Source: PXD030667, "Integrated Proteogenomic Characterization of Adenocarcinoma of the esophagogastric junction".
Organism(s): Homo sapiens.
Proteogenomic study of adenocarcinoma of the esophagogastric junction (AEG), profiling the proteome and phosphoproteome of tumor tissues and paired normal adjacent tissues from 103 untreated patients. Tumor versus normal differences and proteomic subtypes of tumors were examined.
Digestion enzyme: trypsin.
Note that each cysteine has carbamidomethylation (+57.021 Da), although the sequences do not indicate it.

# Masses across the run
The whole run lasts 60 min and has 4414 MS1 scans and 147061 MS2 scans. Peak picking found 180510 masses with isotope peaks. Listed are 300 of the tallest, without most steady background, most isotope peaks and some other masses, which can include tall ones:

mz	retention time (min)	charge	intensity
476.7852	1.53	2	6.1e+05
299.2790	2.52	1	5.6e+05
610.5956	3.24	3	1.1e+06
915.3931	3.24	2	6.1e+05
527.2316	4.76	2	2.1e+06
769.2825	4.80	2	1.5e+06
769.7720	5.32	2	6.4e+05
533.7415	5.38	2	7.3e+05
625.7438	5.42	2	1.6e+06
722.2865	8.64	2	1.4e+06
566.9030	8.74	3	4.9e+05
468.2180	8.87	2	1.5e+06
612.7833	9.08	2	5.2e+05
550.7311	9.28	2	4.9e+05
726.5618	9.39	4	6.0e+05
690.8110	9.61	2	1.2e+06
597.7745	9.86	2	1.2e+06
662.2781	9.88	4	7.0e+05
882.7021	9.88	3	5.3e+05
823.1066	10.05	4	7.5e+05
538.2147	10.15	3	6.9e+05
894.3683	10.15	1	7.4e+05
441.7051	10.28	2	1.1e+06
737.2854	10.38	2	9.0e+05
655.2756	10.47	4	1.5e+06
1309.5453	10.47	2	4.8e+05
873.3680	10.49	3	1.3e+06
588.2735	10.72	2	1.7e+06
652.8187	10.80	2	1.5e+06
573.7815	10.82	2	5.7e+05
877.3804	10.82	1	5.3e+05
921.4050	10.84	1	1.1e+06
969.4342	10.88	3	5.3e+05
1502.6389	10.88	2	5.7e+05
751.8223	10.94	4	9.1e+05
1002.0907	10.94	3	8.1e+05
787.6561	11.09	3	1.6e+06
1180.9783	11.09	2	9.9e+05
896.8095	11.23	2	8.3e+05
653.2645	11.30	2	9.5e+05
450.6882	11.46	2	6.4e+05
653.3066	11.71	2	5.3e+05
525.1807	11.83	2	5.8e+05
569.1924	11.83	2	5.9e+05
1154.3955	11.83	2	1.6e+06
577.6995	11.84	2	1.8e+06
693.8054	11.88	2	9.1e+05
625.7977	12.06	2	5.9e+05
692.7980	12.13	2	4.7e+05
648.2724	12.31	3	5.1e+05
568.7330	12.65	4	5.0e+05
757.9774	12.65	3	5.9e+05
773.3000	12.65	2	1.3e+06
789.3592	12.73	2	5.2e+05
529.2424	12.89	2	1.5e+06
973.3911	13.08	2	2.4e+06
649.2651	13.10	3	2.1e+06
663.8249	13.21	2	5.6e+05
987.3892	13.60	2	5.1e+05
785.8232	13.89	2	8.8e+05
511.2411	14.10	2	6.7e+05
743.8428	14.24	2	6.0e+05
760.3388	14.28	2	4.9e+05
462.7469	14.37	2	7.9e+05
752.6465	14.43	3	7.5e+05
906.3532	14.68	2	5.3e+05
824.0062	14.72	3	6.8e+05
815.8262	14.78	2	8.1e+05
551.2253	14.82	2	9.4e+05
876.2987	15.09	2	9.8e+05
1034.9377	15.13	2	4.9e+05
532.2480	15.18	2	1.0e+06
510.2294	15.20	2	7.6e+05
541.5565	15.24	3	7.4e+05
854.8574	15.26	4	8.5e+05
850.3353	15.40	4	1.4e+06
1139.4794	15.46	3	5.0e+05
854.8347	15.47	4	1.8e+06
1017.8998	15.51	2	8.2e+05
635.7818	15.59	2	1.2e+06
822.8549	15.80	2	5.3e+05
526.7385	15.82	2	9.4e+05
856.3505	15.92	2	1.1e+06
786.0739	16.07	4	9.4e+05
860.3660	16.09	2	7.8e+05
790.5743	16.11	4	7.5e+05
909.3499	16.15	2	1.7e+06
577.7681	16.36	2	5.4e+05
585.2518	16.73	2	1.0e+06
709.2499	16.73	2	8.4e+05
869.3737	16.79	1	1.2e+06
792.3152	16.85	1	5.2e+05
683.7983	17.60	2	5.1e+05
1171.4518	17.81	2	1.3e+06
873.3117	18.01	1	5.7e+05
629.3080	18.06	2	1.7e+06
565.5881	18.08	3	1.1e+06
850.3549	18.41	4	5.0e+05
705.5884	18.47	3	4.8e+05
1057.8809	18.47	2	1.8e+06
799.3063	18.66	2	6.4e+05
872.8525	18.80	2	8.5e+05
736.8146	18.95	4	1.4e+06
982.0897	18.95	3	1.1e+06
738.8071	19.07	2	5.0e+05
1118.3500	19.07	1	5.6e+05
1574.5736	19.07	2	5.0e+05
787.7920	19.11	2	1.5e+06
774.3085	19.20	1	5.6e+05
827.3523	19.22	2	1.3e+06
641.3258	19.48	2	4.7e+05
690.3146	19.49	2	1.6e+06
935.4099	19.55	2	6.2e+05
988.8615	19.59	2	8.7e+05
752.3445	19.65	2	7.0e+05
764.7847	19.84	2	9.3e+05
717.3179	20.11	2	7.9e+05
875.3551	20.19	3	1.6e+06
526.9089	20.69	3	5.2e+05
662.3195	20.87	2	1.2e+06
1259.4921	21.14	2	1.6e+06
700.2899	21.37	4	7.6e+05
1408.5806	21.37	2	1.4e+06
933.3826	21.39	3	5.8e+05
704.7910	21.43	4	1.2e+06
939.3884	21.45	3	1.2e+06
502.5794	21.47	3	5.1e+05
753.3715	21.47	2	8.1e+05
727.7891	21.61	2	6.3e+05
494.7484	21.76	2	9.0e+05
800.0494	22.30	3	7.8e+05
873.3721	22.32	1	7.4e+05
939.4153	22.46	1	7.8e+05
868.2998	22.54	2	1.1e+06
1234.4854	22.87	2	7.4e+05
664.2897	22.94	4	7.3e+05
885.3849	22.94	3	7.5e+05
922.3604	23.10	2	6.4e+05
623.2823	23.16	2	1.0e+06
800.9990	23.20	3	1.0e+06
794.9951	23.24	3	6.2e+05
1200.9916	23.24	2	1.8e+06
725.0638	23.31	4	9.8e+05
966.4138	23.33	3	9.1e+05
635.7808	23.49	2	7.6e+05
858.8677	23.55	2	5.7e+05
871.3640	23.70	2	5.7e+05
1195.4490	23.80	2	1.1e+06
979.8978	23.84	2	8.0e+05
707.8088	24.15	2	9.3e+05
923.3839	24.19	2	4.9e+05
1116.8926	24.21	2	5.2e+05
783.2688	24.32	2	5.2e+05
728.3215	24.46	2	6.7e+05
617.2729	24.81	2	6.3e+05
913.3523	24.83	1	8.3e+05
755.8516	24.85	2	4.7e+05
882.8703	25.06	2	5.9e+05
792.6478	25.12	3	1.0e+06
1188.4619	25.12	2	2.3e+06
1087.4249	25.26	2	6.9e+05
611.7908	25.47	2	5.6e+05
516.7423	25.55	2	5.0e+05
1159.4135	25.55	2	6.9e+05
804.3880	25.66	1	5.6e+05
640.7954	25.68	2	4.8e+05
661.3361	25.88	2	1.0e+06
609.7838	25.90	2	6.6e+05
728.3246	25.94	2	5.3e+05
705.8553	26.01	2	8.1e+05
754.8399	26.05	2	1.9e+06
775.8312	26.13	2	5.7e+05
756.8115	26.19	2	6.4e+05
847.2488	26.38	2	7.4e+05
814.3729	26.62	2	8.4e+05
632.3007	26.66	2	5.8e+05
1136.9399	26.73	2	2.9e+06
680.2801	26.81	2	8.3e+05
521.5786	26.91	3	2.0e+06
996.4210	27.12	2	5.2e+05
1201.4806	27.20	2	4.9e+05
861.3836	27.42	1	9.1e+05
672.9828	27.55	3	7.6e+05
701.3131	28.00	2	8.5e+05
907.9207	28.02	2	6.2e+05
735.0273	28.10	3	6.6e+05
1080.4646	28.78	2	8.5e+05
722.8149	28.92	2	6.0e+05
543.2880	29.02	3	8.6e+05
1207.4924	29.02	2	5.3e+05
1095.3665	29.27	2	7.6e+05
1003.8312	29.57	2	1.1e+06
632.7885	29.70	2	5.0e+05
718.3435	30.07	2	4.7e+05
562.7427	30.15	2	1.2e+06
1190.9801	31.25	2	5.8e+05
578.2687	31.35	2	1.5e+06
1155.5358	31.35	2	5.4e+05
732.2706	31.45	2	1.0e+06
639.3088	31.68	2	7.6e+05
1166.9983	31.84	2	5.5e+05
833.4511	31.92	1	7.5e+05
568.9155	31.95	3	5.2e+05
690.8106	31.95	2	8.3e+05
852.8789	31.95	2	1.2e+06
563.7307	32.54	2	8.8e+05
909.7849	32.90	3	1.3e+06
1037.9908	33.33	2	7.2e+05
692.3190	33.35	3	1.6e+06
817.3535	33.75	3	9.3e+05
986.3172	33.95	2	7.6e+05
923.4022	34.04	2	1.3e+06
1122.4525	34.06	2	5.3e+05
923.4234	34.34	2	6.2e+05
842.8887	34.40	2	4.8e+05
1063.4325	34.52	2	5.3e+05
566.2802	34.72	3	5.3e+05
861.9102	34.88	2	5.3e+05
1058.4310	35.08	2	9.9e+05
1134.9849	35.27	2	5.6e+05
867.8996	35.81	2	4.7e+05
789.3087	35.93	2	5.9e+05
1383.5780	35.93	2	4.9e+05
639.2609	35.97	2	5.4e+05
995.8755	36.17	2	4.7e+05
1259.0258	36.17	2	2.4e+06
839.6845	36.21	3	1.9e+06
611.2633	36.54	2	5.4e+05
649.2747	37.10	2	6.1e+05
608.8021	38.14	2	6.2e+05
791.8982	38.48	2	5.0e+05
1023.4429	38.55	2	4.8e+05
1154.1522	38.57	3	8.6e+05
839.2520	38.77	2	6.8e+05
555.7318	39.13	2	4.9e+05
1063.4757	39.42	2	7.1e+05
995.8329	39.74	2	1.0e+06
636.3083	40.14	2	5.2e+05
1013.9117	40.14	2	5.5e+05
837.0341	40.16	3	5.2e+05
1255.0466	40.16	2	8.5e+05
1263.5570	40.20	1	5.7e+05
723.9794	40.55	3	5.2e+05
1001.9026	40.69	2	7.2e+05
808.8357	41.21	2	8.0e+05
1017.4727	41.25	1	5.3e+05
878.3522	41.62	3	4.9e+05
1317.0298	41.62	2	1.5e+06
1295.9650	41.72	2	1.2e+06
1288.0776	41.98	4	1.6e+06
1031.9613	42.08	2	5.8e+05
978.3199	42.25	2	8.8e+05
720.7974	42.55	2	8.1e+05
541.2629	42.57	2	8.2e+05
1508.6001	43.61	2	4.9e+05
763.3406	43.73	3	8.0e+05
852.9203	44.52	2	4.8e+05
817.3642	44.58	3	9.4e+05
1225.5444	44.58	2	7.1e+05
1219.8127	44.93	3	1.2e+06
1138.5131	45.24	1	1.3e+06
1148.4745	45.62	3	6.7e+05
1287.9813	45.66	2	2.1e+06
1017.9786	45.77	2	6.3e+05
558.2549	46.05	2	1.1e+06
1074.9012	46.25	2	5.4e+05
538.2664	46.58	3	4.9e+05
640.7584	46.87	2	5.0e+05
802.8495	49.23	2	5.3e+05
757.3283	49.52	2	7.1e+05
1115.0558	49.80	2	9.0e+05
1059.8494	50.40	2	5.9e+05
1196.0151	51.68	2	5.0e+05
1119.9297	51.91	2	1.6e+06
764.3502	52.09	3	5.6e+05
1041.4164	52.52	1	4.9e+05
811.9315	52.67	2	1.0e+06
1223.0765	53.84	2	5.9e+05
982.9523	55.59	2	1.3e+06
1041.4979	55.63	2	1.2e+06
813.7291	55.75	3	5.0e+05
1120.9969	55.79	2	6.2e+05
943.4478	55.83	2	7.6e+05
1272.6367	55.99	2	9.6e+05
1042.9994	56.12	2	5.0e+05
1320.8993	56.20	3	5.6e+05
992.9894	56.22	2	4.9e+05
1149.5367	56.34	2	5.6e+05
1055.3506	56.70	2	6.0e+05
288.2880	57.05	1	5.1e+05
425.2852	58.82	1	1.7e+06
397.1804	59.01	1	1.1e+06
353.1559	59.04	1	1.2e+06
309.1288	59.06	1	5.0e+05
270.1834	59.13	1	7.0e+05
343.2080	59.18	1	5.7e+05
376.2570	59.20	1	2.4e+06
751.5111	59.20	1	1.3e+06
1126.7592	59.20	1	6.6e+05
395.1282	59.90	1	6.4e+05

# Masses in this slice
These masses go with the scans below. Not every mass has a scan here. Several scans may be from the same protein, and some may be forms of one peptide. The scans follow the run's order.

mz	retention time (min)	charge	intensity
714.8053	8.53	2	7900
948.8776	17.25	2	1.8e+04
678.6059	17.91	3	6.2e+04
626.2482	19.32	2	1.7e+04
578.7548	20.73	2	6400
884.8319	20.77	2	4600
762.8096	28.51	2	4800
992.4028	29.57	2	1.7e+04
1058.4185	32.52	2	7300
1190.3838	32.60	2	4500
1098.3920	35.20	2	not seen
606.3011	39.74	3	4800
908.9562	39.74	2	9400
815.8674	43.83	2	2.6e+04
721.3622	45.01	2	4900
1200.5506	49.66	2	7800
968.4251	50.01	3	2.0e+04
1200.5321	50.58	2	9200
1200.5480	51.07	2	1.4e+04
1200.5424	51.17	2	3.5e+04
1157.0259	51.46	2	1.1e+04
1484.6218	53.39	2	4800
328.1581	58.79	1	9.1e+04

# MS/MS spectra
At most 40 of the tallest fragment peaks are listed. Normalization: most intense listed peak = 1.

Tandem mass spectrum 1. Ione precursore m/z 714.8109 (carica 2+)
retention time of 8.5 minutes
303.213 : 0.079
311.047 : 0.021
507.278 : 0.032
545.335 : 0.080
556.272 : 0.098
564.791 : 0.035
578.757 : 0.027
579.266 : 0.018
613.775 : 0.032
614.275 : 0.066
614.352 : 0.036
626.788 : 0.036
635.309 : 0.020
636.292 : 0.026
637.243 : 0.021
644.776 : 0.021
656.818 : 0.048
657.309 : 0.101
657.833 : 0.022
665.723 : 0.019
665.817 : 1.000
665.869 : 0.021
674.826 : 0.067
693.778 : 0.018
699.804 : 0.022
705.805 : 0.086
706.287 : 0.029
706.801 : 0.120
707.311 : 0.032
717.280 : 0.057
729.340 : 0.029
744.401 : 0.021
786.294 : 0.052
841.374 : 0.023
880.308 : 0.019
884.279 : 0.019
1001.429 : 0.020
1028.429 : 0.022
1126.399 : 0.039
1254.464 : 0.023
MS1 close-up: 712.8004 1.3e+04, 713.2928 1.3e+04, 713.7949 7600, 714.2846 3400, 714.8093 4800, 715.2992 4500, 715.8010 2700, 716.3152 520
Fragment matches: 303.213 y2 | 545.335 y4 | 841.374 y6 | 556.272 y8++ | 613.775 y9++ | 717.280 b6 | 884.279 b7 | 1126.399 b9 | 614.352 y5-H3PO4 | 507.278 y8-H3PO4++ | 564.791 y9-H3PO4++ | 786.294 b7-H3PO4 | 1028.429 b9-H3PO4 | 578.757 b10-H3PO4++ | 665.817 parent-H3PO4++ | 705.805 parent-H2O++ | 706.287 parent-NH3++
Candidates, best first:
1. SDDNRES[+79.9663]LEKR - 99%

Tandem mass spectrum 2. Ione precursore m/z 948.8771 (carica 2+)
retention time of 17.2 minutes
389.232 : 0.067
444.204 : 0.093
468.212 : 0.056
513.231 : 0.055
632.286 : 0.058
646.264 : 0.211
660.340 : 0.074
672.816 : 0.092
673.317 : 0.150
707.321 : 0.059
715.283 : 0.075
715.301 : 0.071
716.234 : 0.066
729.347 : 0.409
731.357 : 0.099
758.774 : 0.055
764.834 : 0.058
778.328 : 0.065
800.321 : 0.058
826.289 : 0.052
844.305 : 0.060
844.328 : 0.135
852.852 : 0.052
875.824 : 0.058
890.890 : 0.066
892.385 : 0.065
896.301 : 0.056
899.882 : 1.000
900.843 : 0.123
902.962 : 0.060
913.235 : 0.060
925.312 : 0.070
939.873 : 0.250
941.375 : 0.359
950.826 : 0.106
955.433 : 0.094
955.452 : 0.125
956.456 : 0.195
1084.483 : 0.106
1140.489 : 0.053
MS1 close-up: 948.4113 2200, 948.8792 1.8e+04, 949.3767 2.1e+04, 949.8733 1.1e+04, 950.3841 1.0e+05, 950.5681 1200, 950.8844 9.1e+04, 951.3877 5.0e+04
Fragment matches: 729.347 y6 | 955.433 y8 | 1084.483 y9 | 444.204 b4 | 646.264 b6 | 800.321 y14-H3PO4++ | 875.824 y15-H2O++ | 513.231 b5-H2O | 715.283 b7-H3PO4 | 844.328 b8-H3PO4 | 941.375 b9-H3PO4 | 899.882 parent-H3PO4++ | 939.873 parent-H2O++
Candidates, best first:
1. KAEDSDS[+79.9663]EPEPEDNVR - 90%

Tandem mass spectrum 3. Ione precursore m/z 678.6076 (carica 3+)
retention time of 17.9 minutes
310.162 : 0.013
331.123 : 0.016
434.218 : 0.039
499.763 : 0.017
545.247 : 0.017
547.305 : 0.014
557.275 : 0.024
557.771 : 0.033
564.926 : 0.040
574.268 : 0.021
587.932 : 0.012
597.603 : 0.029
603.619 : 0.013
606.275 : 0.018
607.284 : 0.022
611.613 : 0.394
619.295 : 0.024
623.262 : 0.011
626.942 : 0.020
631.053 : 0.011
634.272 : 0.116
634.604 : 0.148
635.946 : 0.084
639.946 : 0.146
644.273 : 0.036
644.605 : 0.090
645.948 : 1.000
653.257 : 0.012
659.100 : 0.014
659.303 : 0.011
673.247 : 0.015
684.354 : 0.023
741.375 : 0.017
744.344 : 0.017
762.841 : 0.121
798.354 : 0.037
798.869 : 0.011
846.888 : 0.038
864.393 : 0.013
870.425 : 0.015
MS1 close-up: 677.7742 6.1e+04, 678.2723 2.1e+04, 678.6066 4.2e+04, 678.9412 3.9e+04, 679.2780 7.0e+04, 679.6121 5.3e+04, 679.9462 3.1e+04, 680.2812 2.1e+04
Fragment matches: 434.218 y3 | 547.305 y4 | 684.354 y5 | 741.375 y6 | 870.425 y7 | 499.763 y8++ | 557.275 y9++ | 606.275 y10-NH3++ | 645.948 parent-H3PO4+++ | 557.771 y9++ isotope
Candidates, best first:
1. S[+79.9663]SRS[+79.9663]VEDDKEGHLVCR - 35%
2. S[+79.9663]S[+79.9663]RSVEDDKEGHLVCR - 30%
3. SS[+79.9663]RS[+79.9663]VEDDKEGHLVCR - 20%

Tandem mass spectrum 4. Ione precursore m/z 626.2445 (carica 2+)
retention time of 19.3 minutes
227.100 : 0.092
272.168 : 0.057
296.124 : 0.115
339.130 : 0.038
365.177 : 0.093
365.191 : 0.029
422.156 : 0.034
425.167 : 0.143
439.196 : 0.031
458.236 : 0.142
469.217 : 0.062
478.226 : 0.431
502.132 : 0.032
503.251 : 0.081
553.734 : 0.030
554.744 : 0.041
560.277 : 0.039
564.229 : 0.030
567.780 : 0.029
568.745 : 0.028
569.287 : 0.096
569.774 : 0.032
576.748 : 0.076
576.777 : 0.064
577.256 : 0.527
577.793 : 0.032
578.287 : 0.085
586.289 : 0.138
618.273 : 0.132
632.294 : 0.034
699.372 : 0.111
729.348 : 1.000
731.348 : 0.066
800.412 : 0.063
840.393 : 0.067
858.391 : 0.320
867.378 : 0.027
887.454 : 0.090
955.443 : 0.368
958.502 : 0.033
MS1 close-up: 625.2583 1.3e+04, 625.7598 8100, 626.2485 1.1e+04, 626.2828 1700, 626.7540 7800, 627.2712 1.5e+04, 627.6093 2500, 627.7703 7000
Fragment matches: 503.251 y4 | 632.294 y5 | 729.348 y6 | 365.177 y6++ | 858.391 y7 | 955.443 y8 | 478.226 y8++ | 469.217 y8-H2O++ | 296.124 b3-H3PO4 | 425.167 b4-H3PO4 | 577.256 parent-H3PO4++ | 227.100 int EP
Candidates, best first:
1. S[+79.9663]EPEPEDNVR - 99%

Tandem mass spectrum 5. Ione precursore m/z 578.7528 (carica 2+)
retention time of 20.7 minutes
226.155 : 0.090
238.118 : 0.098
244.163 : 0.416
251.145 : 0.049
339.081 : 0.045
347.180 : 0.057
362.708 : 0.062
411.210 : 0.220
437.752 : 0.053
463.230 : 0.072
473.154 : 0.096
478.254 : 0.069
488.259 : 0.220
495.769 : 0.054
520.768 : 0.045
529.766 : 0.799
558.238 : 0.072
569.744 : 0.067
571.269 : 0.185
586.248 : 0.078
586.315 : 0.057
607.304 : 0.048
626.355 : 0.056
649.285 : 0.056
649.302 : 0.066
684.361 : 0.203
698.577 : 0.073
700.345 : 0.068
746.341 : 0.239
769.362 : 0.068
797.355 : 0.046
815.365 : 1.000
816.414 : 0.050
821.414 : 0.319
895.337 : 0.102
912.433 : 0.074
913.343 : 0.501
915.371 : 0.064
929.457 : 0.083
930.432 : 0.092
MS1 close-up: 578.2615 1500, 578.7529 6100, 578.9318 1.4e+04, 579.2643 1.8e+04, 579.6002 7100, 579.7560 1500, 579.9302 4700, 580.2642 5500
Fragment matches: 244.163 y2 | 571.269 y5 | 684.361 y6 | 821.414 y7 | 411.210 y7++ | 473.154 b4 | 913.343 b8 | 226.155 y2-H2O | 238.118 b3-H3PO4 | 488.259 b5-H3PO4 | 700.345 b7-H3PO4 | 815.365 b8-H3PO4 | 895.337 b8-H2O | 529.766 parent-H3PO4++ | 569.744 parent-H2O++ | 463.230 int HLPD
Candidates, best first:
1. S[+79.9663]PAHLPDDPK - 99%

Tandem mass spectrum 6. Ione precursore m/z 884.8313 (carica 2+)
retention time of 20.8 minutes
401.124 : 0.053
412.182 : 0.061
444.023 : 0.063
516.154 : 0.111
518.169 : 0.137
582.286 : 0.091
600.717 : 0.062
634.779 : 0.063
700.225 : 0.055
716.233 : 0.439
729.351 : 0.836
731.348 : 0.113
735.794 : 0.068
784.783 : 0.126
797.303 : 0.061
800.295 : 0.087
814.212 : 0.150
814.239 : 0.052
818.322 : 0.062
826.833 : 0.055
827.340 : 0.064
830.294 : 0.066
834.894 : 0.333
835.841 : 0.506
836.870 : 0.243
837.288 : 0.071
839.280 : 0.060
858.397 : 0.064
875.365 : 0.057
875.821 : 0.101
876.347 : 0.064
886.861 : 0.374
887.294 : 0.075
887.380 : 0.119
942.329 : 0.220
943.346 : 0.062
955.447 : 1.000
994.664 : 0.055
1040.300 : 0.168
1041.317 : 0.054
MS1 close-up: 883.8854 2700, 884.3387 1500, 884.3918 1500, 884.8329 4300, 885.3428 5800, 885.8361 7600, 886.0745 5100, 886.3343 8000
Against scan 2, the neutral mass is about 128.09 Da lighter. Shared peaks include that scan's y6 and y8. Shifted by that mass: scan 2's b6 to 518.169 (b5 here).
Fragment matches: 729.351 y6 | 858.397 y7 | 955.447 y8 | 784.783 y13++ | 518.169 b5 | 814.212 b7 | 1040.300 b9 | 634.779 y11-H3PO4++ | 735.794 y13-H3PO4++ | 716.233 b7-H3PO4 | 942.329 b9-H3PO4 | 835.841 parent-H3PO4++ | 875.821 parent-H2O++
Candidates, best first:
1. AEDSDS[+79.9663]EPEPEDNVR - 75%
2. AEDS[+79.9663]DSEPEPEDNVR - 15%

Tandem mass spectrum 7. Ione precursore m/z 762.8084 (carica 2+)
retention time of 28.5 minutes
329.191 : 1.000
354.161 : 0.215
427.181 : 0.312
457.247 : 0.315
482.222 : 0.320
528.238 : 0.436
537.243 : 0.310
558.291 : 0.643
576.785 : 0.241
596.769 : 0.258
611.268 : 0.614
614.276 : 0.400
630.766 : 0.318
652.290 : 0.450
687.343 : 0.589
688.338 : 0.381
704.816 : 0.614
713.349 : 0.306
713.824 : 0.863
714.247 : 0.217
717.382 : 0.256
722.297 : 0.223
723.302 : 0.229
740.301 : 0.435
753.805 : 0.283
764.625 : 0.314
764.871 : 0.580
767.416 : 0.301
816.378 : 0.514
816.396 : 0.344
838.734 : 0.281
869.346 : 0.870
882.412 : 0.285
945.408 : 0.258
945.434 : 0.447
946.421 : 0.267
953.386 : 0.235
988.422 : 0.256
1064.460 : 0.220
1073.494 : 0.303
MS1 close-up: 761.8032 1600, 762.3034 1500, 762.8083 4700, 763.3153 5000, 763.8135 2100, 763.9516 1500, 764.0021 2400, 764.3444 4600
Fragment matches: 329.191 y3 | 457.247 y4 | 558.291 y5 | 687.343 y6 | 816.378 y7 | 945.434 y8 | 1073.494 y9 | 537.243 y9++ | 528.238 y9-H2O++ | 354.161 b3-H3PO4 | 482.222 b4-H3PO4 | 611.268 b5-H3PO4 | 740.301 b6-H3PO4 | 869.346 b7-H3PO4 | 713.824 parent-H3PO4++ | 753.805 parent-H2O++
Candidates, best first:
1. [+42.0106]-S[+79.9663]LEQEEETQPGR - 99%

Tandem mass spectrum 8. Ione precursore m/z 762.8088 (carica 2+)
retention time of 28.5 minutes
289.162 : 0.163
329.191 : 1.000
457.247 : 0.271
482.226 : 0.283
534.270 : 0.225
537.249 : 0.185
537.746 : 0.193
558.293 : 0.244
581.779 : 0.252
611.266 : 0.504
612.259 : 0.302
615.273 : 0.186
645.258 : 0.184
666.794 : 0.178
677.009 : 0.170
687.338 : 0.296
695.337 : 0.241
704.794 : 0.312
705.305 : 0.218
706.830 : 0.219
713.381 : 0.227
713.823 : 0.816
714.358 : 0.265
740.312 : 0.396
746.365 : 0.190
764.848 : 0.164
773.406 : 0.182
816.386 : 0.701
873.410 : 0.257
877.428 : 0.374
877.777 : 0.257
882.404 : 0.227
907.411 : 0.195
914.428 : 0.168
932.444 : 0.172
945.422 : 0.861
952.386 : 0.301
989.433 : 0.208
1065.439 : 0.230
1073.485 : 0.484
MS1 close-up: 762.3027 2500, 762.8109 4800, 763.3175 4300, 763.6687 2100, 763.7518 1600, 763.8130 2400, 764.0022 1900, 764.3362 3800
Same precursor as scan 7 and at about the same time. The peaks in common include that scan's y3, y4, y5, y6, y7, y8, y9 and y9++.
Fragment matches: 329.191 y3 | 457.247 y4 | 558.293 y5 | 687.338 y6 | 816.386 y7 | 945.422 y8 | 1073.485 y9 | 537.249 y9++ | 482.226 b4-H3PO4 | 611.266 b5-H3PO4 | 740.312 b6-H3PO4 | 713.823 parent-H3PO4++ | 537.746 y9++ isotope
Candidates, best first:
1. [+42.0106]-S[+79.9663]LEQEEETQPGR - 99%

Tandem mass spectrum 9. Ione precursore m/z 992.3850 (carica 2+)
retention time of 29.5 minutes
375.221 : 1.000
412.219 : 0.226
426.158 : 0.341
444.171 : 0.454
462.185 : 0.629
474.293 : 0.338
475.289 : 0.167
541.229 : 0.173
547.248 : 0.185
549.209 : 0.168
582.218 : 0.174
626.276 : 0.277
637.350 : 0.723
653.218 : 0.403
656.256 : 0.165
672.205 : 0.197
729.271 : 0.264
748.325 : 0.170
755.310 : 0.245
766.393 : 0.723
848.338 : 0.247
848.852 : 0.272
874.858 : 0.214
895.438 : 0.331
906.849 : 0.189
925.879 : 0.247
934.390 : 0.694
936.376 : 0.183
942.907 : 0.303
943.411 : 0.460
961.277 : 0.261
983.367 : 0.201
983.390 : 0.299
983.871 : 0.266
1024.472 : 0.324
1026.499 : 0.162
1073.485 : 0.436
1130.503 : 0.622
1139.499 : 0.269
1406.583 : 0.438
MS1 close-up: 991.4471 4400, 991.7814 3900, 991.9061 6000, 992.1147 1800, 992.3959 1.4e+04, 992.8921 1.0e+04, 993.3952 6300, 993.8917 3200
Fragment matches: 375.221 y3 | 474.293 y4 | 637.350 y5 | 766.393 y6 | 895.438 y7 | 1024.472 y8 | 1139.499 y9 | 462.185 b5 | 549.209 b6 | 626.276 y10-NH3++ | 444.171 b5-H2O | 983.367 parent-H2O++ | 983.871 parent-NH3++
Candidates, best first:
1. TADSSSS[+79.9663]EDEEEYVVEK - 55%
2. TADSS[+79.9663]SSEDEEEYVVEK - 20%
3. TADS[+79.9663]SSSEDEEEYVVEK - 10%
4. TADSSS[+79.9663]SEDEEEYVVEK - 10%

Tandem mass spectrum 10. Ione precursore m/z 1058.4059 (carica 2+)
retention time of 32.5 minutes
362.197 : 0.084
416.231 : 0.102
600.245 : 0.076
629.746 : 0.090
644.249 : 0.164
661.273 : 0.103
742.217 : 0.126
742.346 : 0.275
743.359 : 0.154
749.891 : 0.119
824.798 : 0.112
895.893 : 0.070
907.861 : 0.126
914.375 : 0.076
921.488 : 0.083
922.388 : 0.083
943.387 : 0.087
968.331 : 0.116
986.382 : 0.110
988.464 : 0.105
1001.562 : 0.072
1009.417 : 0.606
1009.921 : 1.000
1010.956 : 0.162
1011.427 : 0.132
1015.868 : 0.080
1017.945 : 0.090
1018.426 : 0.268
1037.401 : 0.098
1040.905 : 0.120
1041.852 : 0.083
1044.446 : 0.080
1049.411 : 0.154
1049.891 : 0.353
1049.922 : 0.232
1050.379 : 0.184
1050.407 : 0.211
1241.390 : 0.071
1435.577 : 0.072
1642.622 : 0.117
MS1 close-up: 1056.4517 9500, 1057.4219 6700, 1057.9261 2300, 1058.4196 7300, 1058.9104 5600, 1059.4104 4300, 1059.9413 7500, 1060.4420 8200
Fragment matches: 416.231 y4 | 742.346 y6 | 742.217 b5 | 644.249 b5-H3PO4 | 1009.417 parent-H3PO4++ | 1049.411 parent-H2O++ | 1049.891 parent-NH3++ | 1009.921 parent-H3PO4++ isotope
Candidates, best first:
1. CEERS[+79.9663]PSFGEDYYGPSR - 60%
2. something unlisted - 40%

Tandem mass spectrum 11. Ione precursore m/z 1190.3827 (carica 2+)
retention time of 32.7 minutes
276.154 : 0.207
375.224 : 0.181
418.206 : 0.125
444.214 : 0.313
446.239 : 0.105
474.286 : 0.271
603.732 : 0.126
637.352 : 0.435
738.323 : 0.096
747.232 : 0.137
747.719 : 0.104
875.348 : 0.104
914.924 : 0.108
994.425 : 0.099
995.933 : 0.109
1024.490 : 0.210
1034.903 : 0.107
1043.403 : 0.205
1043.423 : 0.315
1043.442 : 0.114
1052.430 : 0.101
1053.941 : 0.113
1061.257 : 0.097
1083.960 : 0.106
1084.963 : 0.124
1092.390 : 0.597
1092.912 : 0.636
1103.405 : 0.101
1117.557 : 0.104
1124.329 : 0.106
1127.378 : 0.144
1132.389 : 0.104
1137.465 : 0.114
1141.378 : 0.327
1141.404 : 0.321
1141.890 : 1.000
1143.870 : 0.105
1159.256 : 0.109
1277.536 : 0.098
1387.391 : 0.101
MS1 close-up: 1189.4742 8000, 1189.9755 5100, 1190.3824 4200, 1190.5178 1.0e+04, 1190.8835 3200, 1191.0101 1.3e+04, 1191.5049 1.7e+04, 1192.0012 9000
Fragment matches: 276.154 y2 | 375.224 y3 | 474.286 y4 | 637.352 y5 | 1024.490 y8 | 444.214 b4 | 1141.404 parent-H3PO4++
Candidates, best first:
1. RTADS[+79.9663]S[+79.9663]S[+79.9663]S[+79.9663]EDEEEYVVEK - 75%
2. something unlisted - 25%

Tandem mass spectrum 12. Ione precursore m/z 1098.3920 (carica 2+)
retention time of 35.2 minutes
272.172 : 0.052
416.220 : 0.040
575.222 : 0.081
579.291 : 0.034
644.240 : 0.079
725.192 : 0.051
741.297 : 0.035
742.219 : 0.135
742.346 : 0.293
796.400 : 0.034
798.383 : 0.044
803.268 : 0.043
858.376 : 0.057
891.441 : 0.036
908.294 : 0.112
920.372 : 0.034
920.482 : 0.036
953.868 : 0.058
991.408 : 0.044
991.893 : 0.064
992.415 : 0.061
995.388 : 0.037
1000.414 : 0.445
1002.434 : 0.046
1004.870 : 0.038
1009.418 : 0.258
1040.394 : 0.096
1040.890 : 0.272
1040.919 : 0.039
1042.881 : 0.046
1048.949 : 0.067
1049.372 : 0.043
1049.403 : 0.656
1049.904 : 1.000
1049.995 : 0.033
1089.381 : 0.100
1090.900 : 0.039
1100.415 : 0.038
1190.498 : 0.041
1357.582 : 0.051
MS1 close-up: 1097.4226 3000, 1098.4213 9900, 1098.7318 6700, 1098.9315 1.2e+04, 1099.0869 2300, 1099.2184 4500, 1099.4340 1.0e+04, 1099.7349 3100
Fragment matches: 416.220 y4 | 579.291 y5 | 742.346 y6 | 1190.498 y10 | 953.868 y15++ | 575.222 b4 | 742.219 b5 | 644.240 b5-H3PO4 | 725.192 b5-NH3 | 741.297 b6-H3PO4 | 908.294 b7-H3PO4 | 1049.403 parent-H3PO4++ | 1089.381 parent-H2O++ | 1049.904 parent-H3PO4++ isotope
Candidates, best first:
1. CEERS[+79.9663]PS[+79.9663]FGEDYYGPSR - 99%

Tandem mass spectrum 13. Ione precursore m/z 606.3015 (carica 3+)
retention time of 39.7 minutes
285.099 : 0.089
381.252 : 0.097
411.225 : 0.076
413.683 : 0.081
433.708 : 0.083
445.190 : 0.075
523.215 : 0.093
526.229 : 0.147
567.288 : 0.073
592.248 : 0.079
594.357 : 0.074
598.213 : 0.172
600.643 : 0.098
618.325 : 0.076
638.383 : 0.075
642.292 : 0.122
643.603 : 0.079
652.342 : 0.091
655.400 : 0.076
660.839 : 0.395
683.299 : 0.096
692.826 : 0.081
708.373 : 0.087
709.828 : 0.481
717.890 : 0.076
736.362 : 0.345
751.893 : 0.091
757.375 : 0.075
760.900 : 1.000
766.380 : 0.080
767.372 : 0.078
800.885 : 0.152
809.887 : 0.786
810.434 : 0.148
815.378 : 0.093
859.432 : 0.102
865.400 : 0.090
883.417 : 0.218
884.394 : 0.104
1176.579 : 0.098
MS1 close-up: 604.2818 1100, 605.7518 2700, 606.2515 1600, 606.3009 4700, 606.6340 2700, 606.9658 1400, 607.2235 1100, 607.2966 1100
Fragment matches: 526.229 y4 | 736.362 y6 | 865.400 y7 | 709.828 y12++ | 766.380 y13++ | 809.887 y14++ | 859.432 y15++ | 638.383 y6-H3PO4 | 660.839 y12-H3PO4++ | 757.375 y13-H2O++ | 760.900 y14-H3PO4++ | 800.885 y14-H2O++ | 810.434 y15-H3PO4++ | 381.252 b4-H2O | 600.643 parent-NH3+++
Candidates, best first:
1. VVSISSEHLEPIT[+79.9663]PTK - 65%
2. VVSISSEHLEPITPT[+79.9663]K - 25%

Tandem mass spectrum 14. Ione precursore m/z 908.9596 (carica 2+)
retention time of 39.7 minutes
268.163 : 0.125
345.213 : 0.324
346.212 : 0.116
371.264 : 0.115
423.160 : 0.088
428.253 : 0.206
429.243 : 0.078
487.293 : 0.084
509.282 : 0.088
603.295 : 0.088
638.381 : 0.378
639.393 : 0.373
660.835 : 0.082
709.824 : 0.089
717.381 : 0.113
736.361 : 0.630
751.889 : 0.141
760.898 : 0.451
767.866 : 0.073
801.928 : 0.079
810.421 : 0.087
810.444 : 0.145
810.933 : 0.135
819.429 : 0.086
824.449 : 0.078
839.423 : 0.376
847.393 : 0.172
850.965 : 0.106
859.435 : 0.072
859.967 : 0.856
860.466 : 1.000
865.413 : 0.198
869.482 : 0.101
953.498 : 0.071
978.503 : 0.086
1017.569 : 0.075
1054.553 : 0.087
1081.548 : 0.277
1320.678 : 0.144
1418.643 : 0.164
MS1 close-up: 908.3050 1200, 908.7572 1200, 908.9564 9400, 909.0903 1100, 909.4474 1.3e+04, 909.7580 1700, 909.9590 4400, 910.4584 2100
Fragment matches: 345.213 y3 | 736.361 y6 | 865.413 y7 | 978.503 y8 | 1418.643 y12 | 709.824 y12++ | 859.435 y15++ | 839.423 b8 | 1081.548 b10 | 428.253 y4-H3PO4 | 638.381 y6-H3PO4 | 847.393 y7-H2O | 1017.569 y9-H3PO4 | 509.282 y9-H3PO4++ | 1320.678 y12-H3PO4 | 660.835 y12-H3PO4++ | 717.381 y13-H3PO4++ | 760.898 y14-H3PO4++ | 810.444 y15-H3PO4++ | 268.163 b3-H2O | 859.967 parent-H3PO4++ | 860.466 parent-H3PO4++ isotope
Candidates, best first:
1. VVSISSEHLEPIT[+79.9663]PTK - 98%

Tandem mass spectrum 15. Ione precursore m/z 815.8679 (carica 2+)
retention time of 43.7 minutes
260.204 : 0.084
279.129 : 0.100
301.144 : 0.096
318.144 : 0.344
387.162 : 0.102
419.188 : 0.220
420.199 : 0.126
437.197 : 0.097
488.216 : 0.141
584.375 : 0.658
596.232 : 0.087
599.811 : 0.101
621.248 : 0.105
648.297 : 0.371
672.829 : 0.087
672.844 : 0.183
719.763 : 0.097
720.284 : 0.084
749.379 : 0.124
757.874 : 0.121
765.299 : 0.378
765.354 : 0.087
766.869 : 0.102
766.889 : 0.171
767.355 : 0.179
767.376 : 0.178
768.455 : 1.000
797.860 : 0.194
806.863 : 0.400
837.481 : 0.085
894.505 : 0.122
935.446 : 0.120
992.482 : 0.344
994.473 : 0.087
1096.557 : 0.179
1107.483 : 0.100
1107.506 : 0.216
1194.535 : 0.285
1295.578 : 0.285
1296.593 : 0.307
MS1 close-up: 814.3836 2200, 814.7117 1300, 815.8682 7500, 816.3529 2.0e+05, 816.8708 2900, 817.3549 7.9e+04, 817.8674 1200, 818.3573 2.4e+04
Fragment matches: 584.375 y6 | 768.455 y8 | 935.446 y9 | 992.482 y10 | 1107.506 y11 | 1194.535 y12 | 1295.578 y13 | 648.297 y13++ | 765.354 y15++ | 437.197 b4 | 837.481 y9-H3PO4 | 894.505 y10-H3PO4 | 1096.557 y12-H3PO4 | 672.844 y14-H3PO4++ | 318.144 b3-H2O | 419.188 b4-H2O | 621.248 b6-H2O | 765.299 b8-H3PO4 | 766.889 parent-H3PO4++ | 806.863 parent-H2O++ | 1296.593 y13 isotope
Candidates, best first:
1. TSFTSDGS[+79.9663]PSPLGGIK - 98%

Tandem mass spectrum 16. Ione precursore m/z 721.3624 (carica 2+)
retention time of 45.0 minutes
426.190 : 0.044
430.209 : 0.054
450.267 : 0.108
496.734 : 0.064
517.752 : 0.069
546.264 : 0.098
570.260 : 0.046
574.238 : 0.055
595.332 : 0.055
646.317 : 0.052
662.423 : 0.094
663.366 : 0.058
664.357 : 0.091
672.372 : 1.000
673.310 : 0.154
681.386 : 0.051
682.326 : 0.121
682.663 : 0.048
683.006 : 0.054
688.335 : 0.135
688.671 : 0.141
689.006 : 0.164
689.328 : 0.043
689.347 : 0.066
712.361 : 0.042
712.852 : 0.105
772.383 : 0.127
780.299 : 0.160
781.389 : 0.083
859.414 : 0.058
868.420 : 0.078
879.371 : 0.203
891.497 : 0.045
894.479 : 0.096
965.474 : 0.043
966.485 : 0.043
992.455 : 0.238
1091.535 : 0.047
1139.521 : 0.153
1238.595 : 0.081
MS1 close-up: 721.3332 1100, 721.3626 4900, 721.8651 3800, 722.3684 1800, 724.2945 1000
Fragment matches: 450.267 y4 | 662.423 y6 | 891.497 y9 | 780.299 b7 | 879.371 b8 | 992.455 b9 | 496.734 b9++ | 1139.521 b10 | 570.260 b10++ | 1238.595 b11 | 682.326 b7-H3PO4 | 781.389 b8-H3PO4 | 894.479 b9-H3PO4 | 672.372 parent-H3PO4++ | 712.361 parent-H2O++ | 712.852 parent-NH3++
Candidates, best first:
1. RNS[+79.9663]LGGDVLFVGK - 99%

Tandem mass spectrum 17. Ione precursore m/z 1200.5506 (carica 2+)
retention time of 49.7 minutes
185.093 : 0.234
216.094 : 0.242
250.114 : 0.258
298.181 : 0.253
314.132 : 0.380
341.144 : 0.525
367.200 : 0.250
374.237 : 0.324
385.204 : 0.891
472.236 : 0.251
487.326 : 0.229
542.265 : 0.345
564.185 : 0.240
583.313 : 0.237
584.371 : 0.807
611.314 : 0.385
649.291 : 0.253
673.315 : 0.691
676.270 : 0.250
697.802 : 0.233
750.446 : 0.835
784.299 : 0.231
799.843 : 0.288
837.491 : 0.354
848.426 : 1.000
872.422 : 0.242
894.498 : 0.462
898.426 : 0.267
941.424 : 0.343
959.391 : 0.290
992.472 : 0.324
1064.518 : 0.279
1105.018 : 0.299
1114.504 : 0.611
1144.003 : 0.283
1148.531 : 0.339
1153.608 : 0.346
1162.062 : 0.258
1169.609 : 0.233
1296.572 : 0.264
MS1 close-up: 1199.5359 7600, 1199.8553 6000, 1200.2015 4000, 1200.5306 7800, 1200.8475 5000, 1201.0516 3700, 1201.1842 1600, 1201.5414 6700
Fragment matches: 374.237 y4 | 584.371 y6 | 848.426 y8 | 992.472 y10 | 472.236 b5 | 750.446 y8-H3PO4 | 894.498 y10-H3PO4 | 872.422 y18-H3PO4++ | 1064.518 y22-H3PO4++ | 341.144 b4-H2O | 216.094 int NT | 385.204 int SPSI
Candidates, best first:
1. SSPSISPNTSFTSDGSPS[+79.9663]PLGGIK - 90%

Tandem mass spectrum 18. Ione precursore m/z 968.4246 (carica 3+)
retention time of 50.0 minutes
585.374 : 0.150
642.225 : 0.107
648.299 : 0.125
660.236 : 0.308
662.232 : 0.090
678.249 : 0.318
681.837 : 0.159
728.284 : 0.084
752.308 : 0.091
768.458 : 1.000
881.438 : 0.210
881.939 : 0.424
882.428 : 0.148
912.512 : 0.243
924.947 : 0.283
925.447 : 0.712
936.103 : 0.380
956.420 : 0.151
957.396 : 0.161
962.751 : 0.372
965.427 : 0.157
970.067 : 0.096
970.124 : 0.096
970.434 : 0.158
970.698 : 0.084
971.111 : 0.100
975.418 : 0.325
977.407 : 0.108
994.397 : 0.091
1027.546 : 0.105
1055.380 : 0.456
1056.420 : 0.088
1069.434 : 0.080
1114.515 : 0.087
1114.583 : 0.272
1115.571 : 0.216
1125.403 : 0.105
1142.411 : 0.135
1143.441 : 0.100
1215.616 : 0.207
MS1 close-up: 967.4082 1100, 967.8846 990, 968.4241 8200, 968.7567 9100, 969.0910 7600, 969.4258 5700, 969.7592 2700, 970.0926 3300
Fragment matches: 768.458 y8 | 912.512 y10 | 1027.546 y11 | 1114.583 y12 | 1215.616 y13 | 681.837 y14++ | 881.438 y18++ | 924.947 y19++ | 1055.380 b9 | 1142.411 b10 | 660.236 b6-H3PO4 | 957.396 b9-H3PO4 | 962.751 parent-NH3+++ | 648.299 int PNTSFT | 881.939 y18++ isotope
Candidates, best first:
1. M[+15.9949]QNNSS[+79.9663]PSISPNTSFTSDGSPSPLGGIK - 35%
2. M[+15.9949]QNNSSPSIS[+79.9663]PNTSFTSDGSPSPLGGIK - 20%
3. M[+15.9949]QNNSSPS[+79.9663]ISPNTSFTSDGSPSPLGGIK - 20%
4. M[+15.9949]QNNS[+79.9663]SPSISPNTSFTSDGSPSPLGGIK - 10%

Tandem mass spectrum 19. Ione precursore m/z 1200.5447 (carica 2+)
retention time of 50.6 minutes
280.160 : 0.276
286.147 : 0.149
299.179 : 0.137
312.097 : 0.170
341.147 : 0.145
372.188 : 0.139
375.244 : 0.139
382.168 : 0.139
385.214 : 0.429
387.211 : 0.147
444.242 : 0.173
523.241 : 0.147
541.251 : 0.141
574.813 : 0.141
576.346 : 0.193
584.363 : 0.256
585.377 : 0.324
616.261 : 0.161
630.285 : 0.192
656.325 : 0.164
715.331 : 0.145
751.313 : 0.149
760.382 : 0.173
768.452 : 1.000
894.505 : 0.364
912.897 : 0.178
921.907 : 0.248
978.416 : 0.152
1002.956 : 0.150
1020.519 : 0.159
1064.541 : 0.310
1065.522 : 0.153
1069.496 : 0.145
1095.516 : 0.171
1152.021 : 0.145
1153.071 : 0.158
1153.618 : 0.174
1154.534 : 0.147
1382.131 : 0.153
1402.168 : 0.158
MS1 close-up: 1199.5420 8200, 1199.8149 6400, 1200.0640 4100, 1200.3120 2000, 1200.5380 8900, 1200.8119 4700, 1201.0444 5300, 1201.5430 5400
Fragment matches: 768.452 y8 | 656.325 b7 | 894.505 y10-H3PO4 | 912.897 y18-NH3++ | 1064.541 y22-H3PO4++ | 341.147 b4-H2O
Candidates, best first:
1. SSPSISPNTSFTSDGS[+79.9663]PSPLGGIK - 55%
2. something unlisted - 45%

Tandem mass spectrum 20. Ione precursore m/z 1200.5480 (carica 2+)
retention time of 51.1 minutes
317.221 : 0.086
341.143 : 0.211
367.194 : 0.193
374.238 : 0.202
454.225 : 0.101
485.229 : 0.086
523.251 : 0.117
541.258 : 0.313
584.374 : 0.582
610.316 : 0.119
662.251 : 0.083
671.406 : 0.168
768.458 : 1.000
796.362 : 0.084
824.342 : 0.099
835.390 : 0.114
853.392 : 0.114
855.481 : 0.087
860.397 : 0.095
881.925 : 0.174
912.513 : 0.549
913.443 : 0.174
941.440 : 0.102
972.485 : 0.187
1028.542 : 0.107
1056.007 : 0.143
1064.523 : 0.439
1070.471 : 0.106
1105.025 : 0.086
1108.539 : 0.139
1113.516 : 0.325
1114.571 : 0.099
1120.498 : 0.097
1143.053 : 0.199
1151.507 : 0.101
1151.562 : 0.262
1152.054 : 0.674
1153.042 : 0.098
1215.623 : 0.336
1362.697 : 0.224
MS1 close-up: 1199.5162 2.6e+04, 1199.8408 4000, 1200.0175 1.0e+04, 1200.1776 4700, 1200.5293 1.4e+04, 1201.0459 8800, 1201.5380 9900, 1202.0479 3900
Fragment matches: 317.221 y3 | 374.238 y4 | 584.374 y6 | 671.406 y7 | 768.458 y8 | 855.481 y9 | 912.513 y10 | 1114.571 y12 | 1215.623 y13 | 1362.697 y14 | 1113.516 y22++ | 972.485 y20-H3PO4++ | 1064.523 y22-H3PO4++ | 341.143 b4-H2O | 454.225 b5-H2O | 541.258 b6-H3PO4 | 853.392 b9-H3PO4 | 1151.562 parent-H3PO4++ | 1152.054 parent-H3PO4++ isotope
Candidates, best first:
1. SSPSIS[+79.9663]PNTSFTSDGSPSPLGGIK - 85%
2. SSPSISPNTS[+79.9663]FTSDGSPSPLGGIK - 10%

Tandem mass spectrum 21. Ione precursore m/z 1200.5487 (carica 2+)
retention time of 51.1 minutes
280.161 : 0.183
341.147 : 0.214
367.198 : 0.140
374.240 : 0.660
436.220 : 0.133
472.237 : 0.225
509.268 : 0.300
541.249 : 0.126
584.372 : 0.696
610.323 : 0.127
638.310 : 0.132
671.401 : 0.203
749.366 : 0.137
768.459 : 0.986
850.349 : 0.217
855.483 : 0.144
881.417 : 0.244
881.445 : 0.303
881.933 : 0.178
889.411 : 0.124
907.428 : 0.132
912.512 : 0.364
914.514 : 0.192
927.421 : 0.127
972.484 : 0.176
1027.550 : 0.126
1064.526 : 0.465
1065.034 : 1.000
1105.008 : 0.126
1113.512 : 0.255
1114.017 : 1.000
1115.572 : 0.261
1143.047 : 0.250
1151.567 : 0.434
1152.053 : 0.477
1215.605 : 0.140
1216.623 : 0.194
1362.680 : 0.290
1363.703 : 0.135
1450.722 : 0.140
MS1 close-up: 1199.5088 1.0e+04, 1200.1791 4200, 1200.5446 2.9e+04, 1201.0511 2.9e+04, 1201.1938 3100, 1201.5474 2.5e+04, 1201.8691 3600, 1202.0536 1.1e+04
The same precursor as scan 20 and at about the same time. The peaks in common include scan 20's y6, y7, y8, y9, y10, y13, y14 and y22++.
Fragment matches: 374.240 y4 | 584.372 y6 | 671.401 y7 | 768.459 y8 | 855.483 y9 | 912.512 y10 | 1027.550 y11 | 1215.605 y13 | 1362.680 y14 | 881.445 y18++ | 1113.512 y22++ | 472.237 b5 | 850.349 b8 | 972.484 y20-H3PO4++ | 1064.526 y22-H3PO4++ | 1105.008 y22-NH3++ | 341.147 b4-H2O | 541.249 b6-H3PO4 | 638.310 b7-H3PO4 | 1151.567 parent-H3PO4++ | 509.268 int PSPLGG | 1065.034 y22-H3PO4++ isotope
Candidates, best first:
1. SSPSIS[+79.9663]PNTSFTSDGSPSPLGGIK - 95%

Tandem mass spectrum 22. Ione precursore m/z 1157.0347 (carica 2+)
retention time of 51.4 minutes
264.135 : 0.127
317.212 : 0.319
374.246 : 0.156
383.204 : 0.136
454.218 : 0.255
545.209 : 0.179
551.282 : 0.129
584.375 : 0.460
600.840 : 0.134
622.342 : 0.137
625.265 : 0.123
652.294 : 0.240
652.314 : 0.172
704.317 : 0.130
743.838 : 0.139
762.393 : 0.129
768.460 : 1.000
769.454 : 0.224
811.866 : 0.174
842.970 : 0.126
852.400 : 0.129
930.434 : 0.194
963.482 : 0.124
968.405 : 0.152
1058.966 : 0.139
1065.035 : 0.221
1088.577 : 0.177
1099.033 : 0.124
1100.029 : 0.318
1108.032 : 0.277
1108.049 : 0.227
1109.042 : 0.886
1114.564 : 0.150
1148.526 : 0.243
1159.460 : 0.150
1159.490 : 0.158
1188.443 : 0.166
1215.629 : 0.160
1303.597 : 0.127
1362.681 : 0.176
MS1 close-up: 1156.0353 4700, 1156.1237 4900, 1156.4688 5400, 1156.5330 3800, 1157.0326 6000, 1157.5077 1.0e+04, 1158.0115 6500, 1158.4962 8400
Fragment matches: 317.212 y3 | 374.246 y4 | 584.375 y6 | 768.460 y8 | 1114.564 y12 | 1215.629 y13 | 1362.681 y14 | 551.282 b6-H3PO4 | 1303.597 b13-H3PO4 | 1108.049 parent-H3PO4++ | 1148.526 parent-NH3++
Candidates, best first:
1. SPSIS[+79.9663]PNTSFTSDGSPSPLGGIK - 50%
2. S[+79.9663]PSISPNTSFTSDGSPSPLGGIK - 30%
3. something unlisted - 20%

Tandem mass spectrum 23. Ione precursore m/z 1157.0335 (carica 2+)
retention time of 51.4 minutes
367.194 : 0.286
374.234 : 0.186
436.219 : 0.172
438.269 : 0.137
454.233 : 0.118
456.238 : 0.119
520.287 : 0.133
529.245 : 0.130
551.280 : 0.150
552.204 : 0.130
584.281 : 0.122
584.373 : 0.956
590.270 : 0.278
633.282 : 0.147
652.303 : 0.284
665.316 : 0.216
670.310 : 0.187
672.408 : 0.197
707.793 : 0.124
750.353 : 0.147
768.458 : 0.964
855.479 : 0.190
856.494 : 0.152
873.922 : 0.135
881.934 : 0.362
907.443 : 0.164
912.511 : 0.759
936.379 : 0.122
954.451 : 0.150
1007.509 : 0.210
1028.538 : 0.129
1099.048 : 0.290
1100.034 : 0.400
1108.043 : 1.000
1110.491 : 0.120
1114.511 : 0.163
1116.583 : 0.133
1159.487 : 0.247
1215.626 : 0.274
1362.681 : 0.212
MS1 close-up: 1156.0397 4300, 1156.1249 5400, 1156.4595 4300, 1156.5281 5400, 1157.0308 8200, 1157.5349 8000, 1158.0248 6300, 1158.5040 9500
Fragment matches: 374.234 y4 | 584.373 y6 | 768.458 y8 | 855.479 y9 | 912.511 y10 | 1215.626 y13 | 1362.681 y14 | 552.204 b5 | 367.194 b4-H2O | 454.233 b5-H3PO4 | 551.280 b6-H3PO4 | 665.316 b7-H3PO4 | 1108.043 parent-H3PO4++ | 438.269 int PLGGI
Candidates, best first:
1. SPSIS[+79.9663]PNTSFTSDGSPSPLGGIK - 50%
2. S[+79.9663]PSISPNTSFTSDGSPSPLGGIK - 30%
3. SPS[+79.9663]ISPNTSFTSDGSPSPLGGIK - 5%
4. something unlisted - 15%

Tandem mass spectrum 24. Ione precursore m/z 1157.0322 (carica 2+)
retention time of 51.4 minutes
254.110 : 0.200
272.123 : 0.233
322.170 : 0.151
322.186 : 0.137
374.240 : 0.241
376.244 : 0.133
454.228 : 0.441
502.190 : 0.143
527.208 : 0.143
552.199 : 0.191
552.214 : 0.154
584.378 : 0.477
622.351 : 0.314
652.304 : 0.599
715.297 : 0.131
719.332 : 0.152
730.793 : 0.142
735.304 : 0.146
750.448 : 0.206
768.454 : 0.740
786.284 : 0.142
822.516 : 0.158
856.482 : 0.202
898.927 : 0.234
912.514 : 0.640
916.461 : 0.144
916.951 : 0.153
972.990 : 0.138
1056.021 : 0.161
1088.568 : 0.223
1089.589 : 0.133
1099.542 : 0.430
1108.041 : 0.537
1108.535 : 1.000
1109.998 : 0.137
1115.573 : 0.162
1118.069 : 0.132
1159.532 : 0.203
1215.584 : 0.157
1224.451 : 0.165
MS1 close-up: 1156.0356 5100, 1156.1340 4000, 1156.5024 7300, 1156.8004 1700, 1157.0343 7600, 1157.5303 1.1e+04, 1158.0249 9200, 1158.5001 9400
Fragment matches: 374.240 y4 | 584.378 y6 | 768.454 y8 | 912.514 y10 | 272.123 b3 | 552.199 b5 | 750.448 y8-H2O | 254.110 b3-H2O | 454.228 b5-H3PO4 | 1108.041 parent-H3PO4++ | 1108.535 parent-H3PO4++ isotope
Candidates, best first:
1. SPSIS[+79.9663]PNTSFTSDGSPSPLGGIK - 40%
2. S[+79.9663]PSISPNTSFTSDGSPSPLGGIK - 15%
3. SPSISPNTSFTS[+79.9663]DGSPSPLGGIK - 15%
4. SPSISPNTSFT[+79.9663]SDGSPSPLGGIK - 10%
5. something unlisted - 20%

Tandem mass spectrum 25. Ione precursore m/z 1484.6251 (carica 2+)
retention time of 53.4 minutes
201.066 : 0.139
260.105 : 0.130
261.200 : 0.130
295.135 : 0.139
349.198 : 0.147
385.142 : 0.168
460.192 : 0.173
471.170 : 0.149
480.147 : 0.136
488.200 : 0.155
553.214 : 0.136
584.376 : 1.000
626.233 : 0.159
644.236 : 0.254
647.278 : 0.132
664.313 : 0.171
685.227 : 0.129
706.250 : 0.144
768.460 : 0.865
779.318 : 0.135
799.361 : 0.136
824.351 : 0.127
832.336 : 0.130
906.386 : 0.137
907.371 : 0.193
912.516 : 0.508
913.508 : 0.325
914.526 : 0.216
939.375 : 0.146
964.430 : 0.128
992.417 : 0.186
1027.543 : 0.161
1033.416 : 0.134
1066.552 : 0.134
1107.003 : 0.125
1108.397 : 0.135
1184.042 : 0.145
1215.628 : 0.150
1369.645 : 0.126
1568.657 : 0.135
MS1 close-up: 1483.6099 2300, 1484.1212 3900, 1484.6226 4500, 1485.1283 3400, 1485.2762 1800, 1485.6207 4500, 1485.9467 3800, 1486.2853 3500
Fragment matches: 584.376 y6 | 768.460 y8 | 912.516 y10 | 1027.543 y11 | 1215.628 y13 | 260.105 b2 | 488.200 b4 | 1369.645 y27-H3PO4++ | 471.170 b4-NH3 | 644.236 b6-H3PO4 | 1108.397 b10-H3PO4 | 480.147 int S[+79.9663]PNT
Candidates, best first:
1. MQNNSS[+79.9663]PSIS[+79.9663]PNTSFTSDGSPSPLGGIK as its M+1 isotope - 35%
2. MQNNSS[+79.9663]PSISPNTS[+79.9663]FTSDGSPSPLGGIK as its M+1 isotope - 15%
3. MQNNSSPSIS[+79.9663]PNTS[+79.9663]FTSDGSPSPLGGIK as its M+1 isotope - 5%
4. MQNNS[+79.9663]SPSIS[+79.9663]PNTSFTSDGSPSPLGGIK as its M+1 isotope - 5%
5. something unlisted - 40%

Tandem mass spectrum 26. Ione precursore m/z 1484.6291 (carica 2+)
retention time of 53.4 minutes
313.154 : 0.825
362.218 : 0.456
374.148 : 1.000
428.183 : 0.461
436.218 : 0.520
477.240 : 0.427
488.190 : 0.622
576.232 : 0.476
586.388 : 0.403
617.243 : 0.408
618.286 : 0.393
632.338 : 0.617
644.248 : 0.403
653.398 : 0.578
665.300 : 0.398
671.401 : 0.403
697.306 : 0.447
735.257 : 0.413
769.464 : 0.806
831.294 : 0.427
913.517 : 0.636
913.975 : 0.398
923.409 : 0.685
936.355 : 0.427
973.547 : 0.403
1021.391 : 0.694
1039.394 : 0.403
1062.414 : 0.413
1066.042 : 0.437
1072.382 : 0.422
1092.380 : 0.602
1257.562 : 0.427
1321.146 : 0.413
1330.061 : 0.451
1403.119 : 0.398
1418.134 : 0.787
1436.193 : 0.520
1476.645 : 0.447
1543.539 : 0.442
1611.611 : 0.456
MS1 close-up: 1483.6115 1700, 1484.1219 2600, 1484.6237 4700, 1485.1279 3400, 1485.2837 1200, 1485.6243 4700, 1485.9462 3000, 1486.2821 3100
Fragment matches: none
Candidates, best first: no confident match

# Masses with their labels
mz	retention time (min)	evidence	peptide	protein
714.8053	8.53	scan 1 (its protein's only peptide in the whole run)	SDDNRES[+79.9663]LEKR	CMPK1 (rests on one peptide)
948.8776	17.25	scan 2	KAEDSDS[+79.9663]EPEPEDNVR	XRN2
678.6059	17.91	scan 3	S[+79.9663]SRS[+79.9663]VEDDKEGHLVCR (site uncertain)	CLK3
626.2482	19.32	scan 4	S[+79.9663]EPEPEDNVR	XRN2
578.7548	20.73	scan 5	S[+79.9663]PAHLPDDPK	LARP4B
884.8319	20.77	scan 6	AEDSDS[+79.9663]EPEPEDNVR (site uncertain)	XRN2
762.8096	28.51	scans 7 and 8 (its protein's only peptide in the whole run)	[+42.0106]-S[+79.9663]LEQEEETQPGR	SFXN4 (rests on one peptide)
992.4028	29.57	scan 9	TADSSSS[+79.9663]EDEEEYVVEK (site uncertain)	CBX5
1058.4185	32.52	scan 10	CEERS[+79.9663]PSFGEDYYGPSR (uncertain)	CLK3, if the peptide is right
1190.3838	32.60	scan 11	RTADS[+79.9663]S[+79.9663]S[+79.9663]S[+79.9663]EDEEEYVVEK (uncertain)	CBX5, if the peptide is right
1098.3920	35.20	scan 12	CEERS[+79.9663]PS[+79.9663]FGEDYYGPSR	CLK3
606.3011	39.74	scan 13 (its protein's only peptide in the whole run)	VVSISSEHLEPIT[+79.9663]PTK (site uncertain)	SUPT5H (rests on one peptide)
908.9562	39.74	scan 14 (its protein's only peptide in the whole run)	VVSISSEHLEPIT[+79.9663]PTK	SUPT5H (rests on one peptide)
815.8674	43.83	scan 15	TSFTSDGS[+79.9663]PSPLGGIK	XRN2
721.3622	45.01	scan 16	RNS[+79.9663]LGGDVLFVGK	XRN2
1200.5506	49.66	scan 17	SSPSISPNTSFTSDGSPS[+79.9663]PLGGIK	XRN2
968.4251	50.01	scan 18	M[+15.9949]QNNSS[+79.9663]PSISPNTSFTSDGSPSPLGGIK (site uncertain)	XRN2
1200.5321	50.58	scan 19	SSPSISPNTSFTSDGS[+79.9663]PSPLGGIK (uncertain)	XRN2, if the peptide is right
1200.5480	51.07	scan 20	SSPSIS[+79.9663]PNTSFTSDGSPSPLGGIK (site uncertain)	XRN2
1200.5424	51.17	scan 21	SSPSIS[+79.9663]PNTSFTSDGSPSPLGGIK	XRN2
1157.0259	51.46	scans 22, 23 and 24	SPSIS[+79.9663]PNTSFTSDGSPSPLGGIK (site uncertain)	XRN2
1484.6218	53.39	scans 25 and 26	MQNNSS[+79.9663]PSIS[+79.9663]PNTSFTSDGSPSPLGGIK as its M+1 isotope (only a guess)	XRN2, if the peptide is right
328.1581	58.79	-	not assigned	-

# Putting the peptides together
- Scans 2, 4, 6, 15, 16, 17, 18, 20, 21 and 23: 8 peptides of 5'-3' exoribonuclease 2 (XRN2, Q9H0D6). These scans cover residues 466-493, 495-510 and 676-688 of its 950 residues. Scans 19, 22, 24 and 25 may belong here too.
- Scans 3 and 12: 2 peptides of Dual specificity protein kinase CLK3 (CLK3, P49761). These scans cover residues 72-88 and 132-147 of its 490 residues. Scan 10 may belong here too.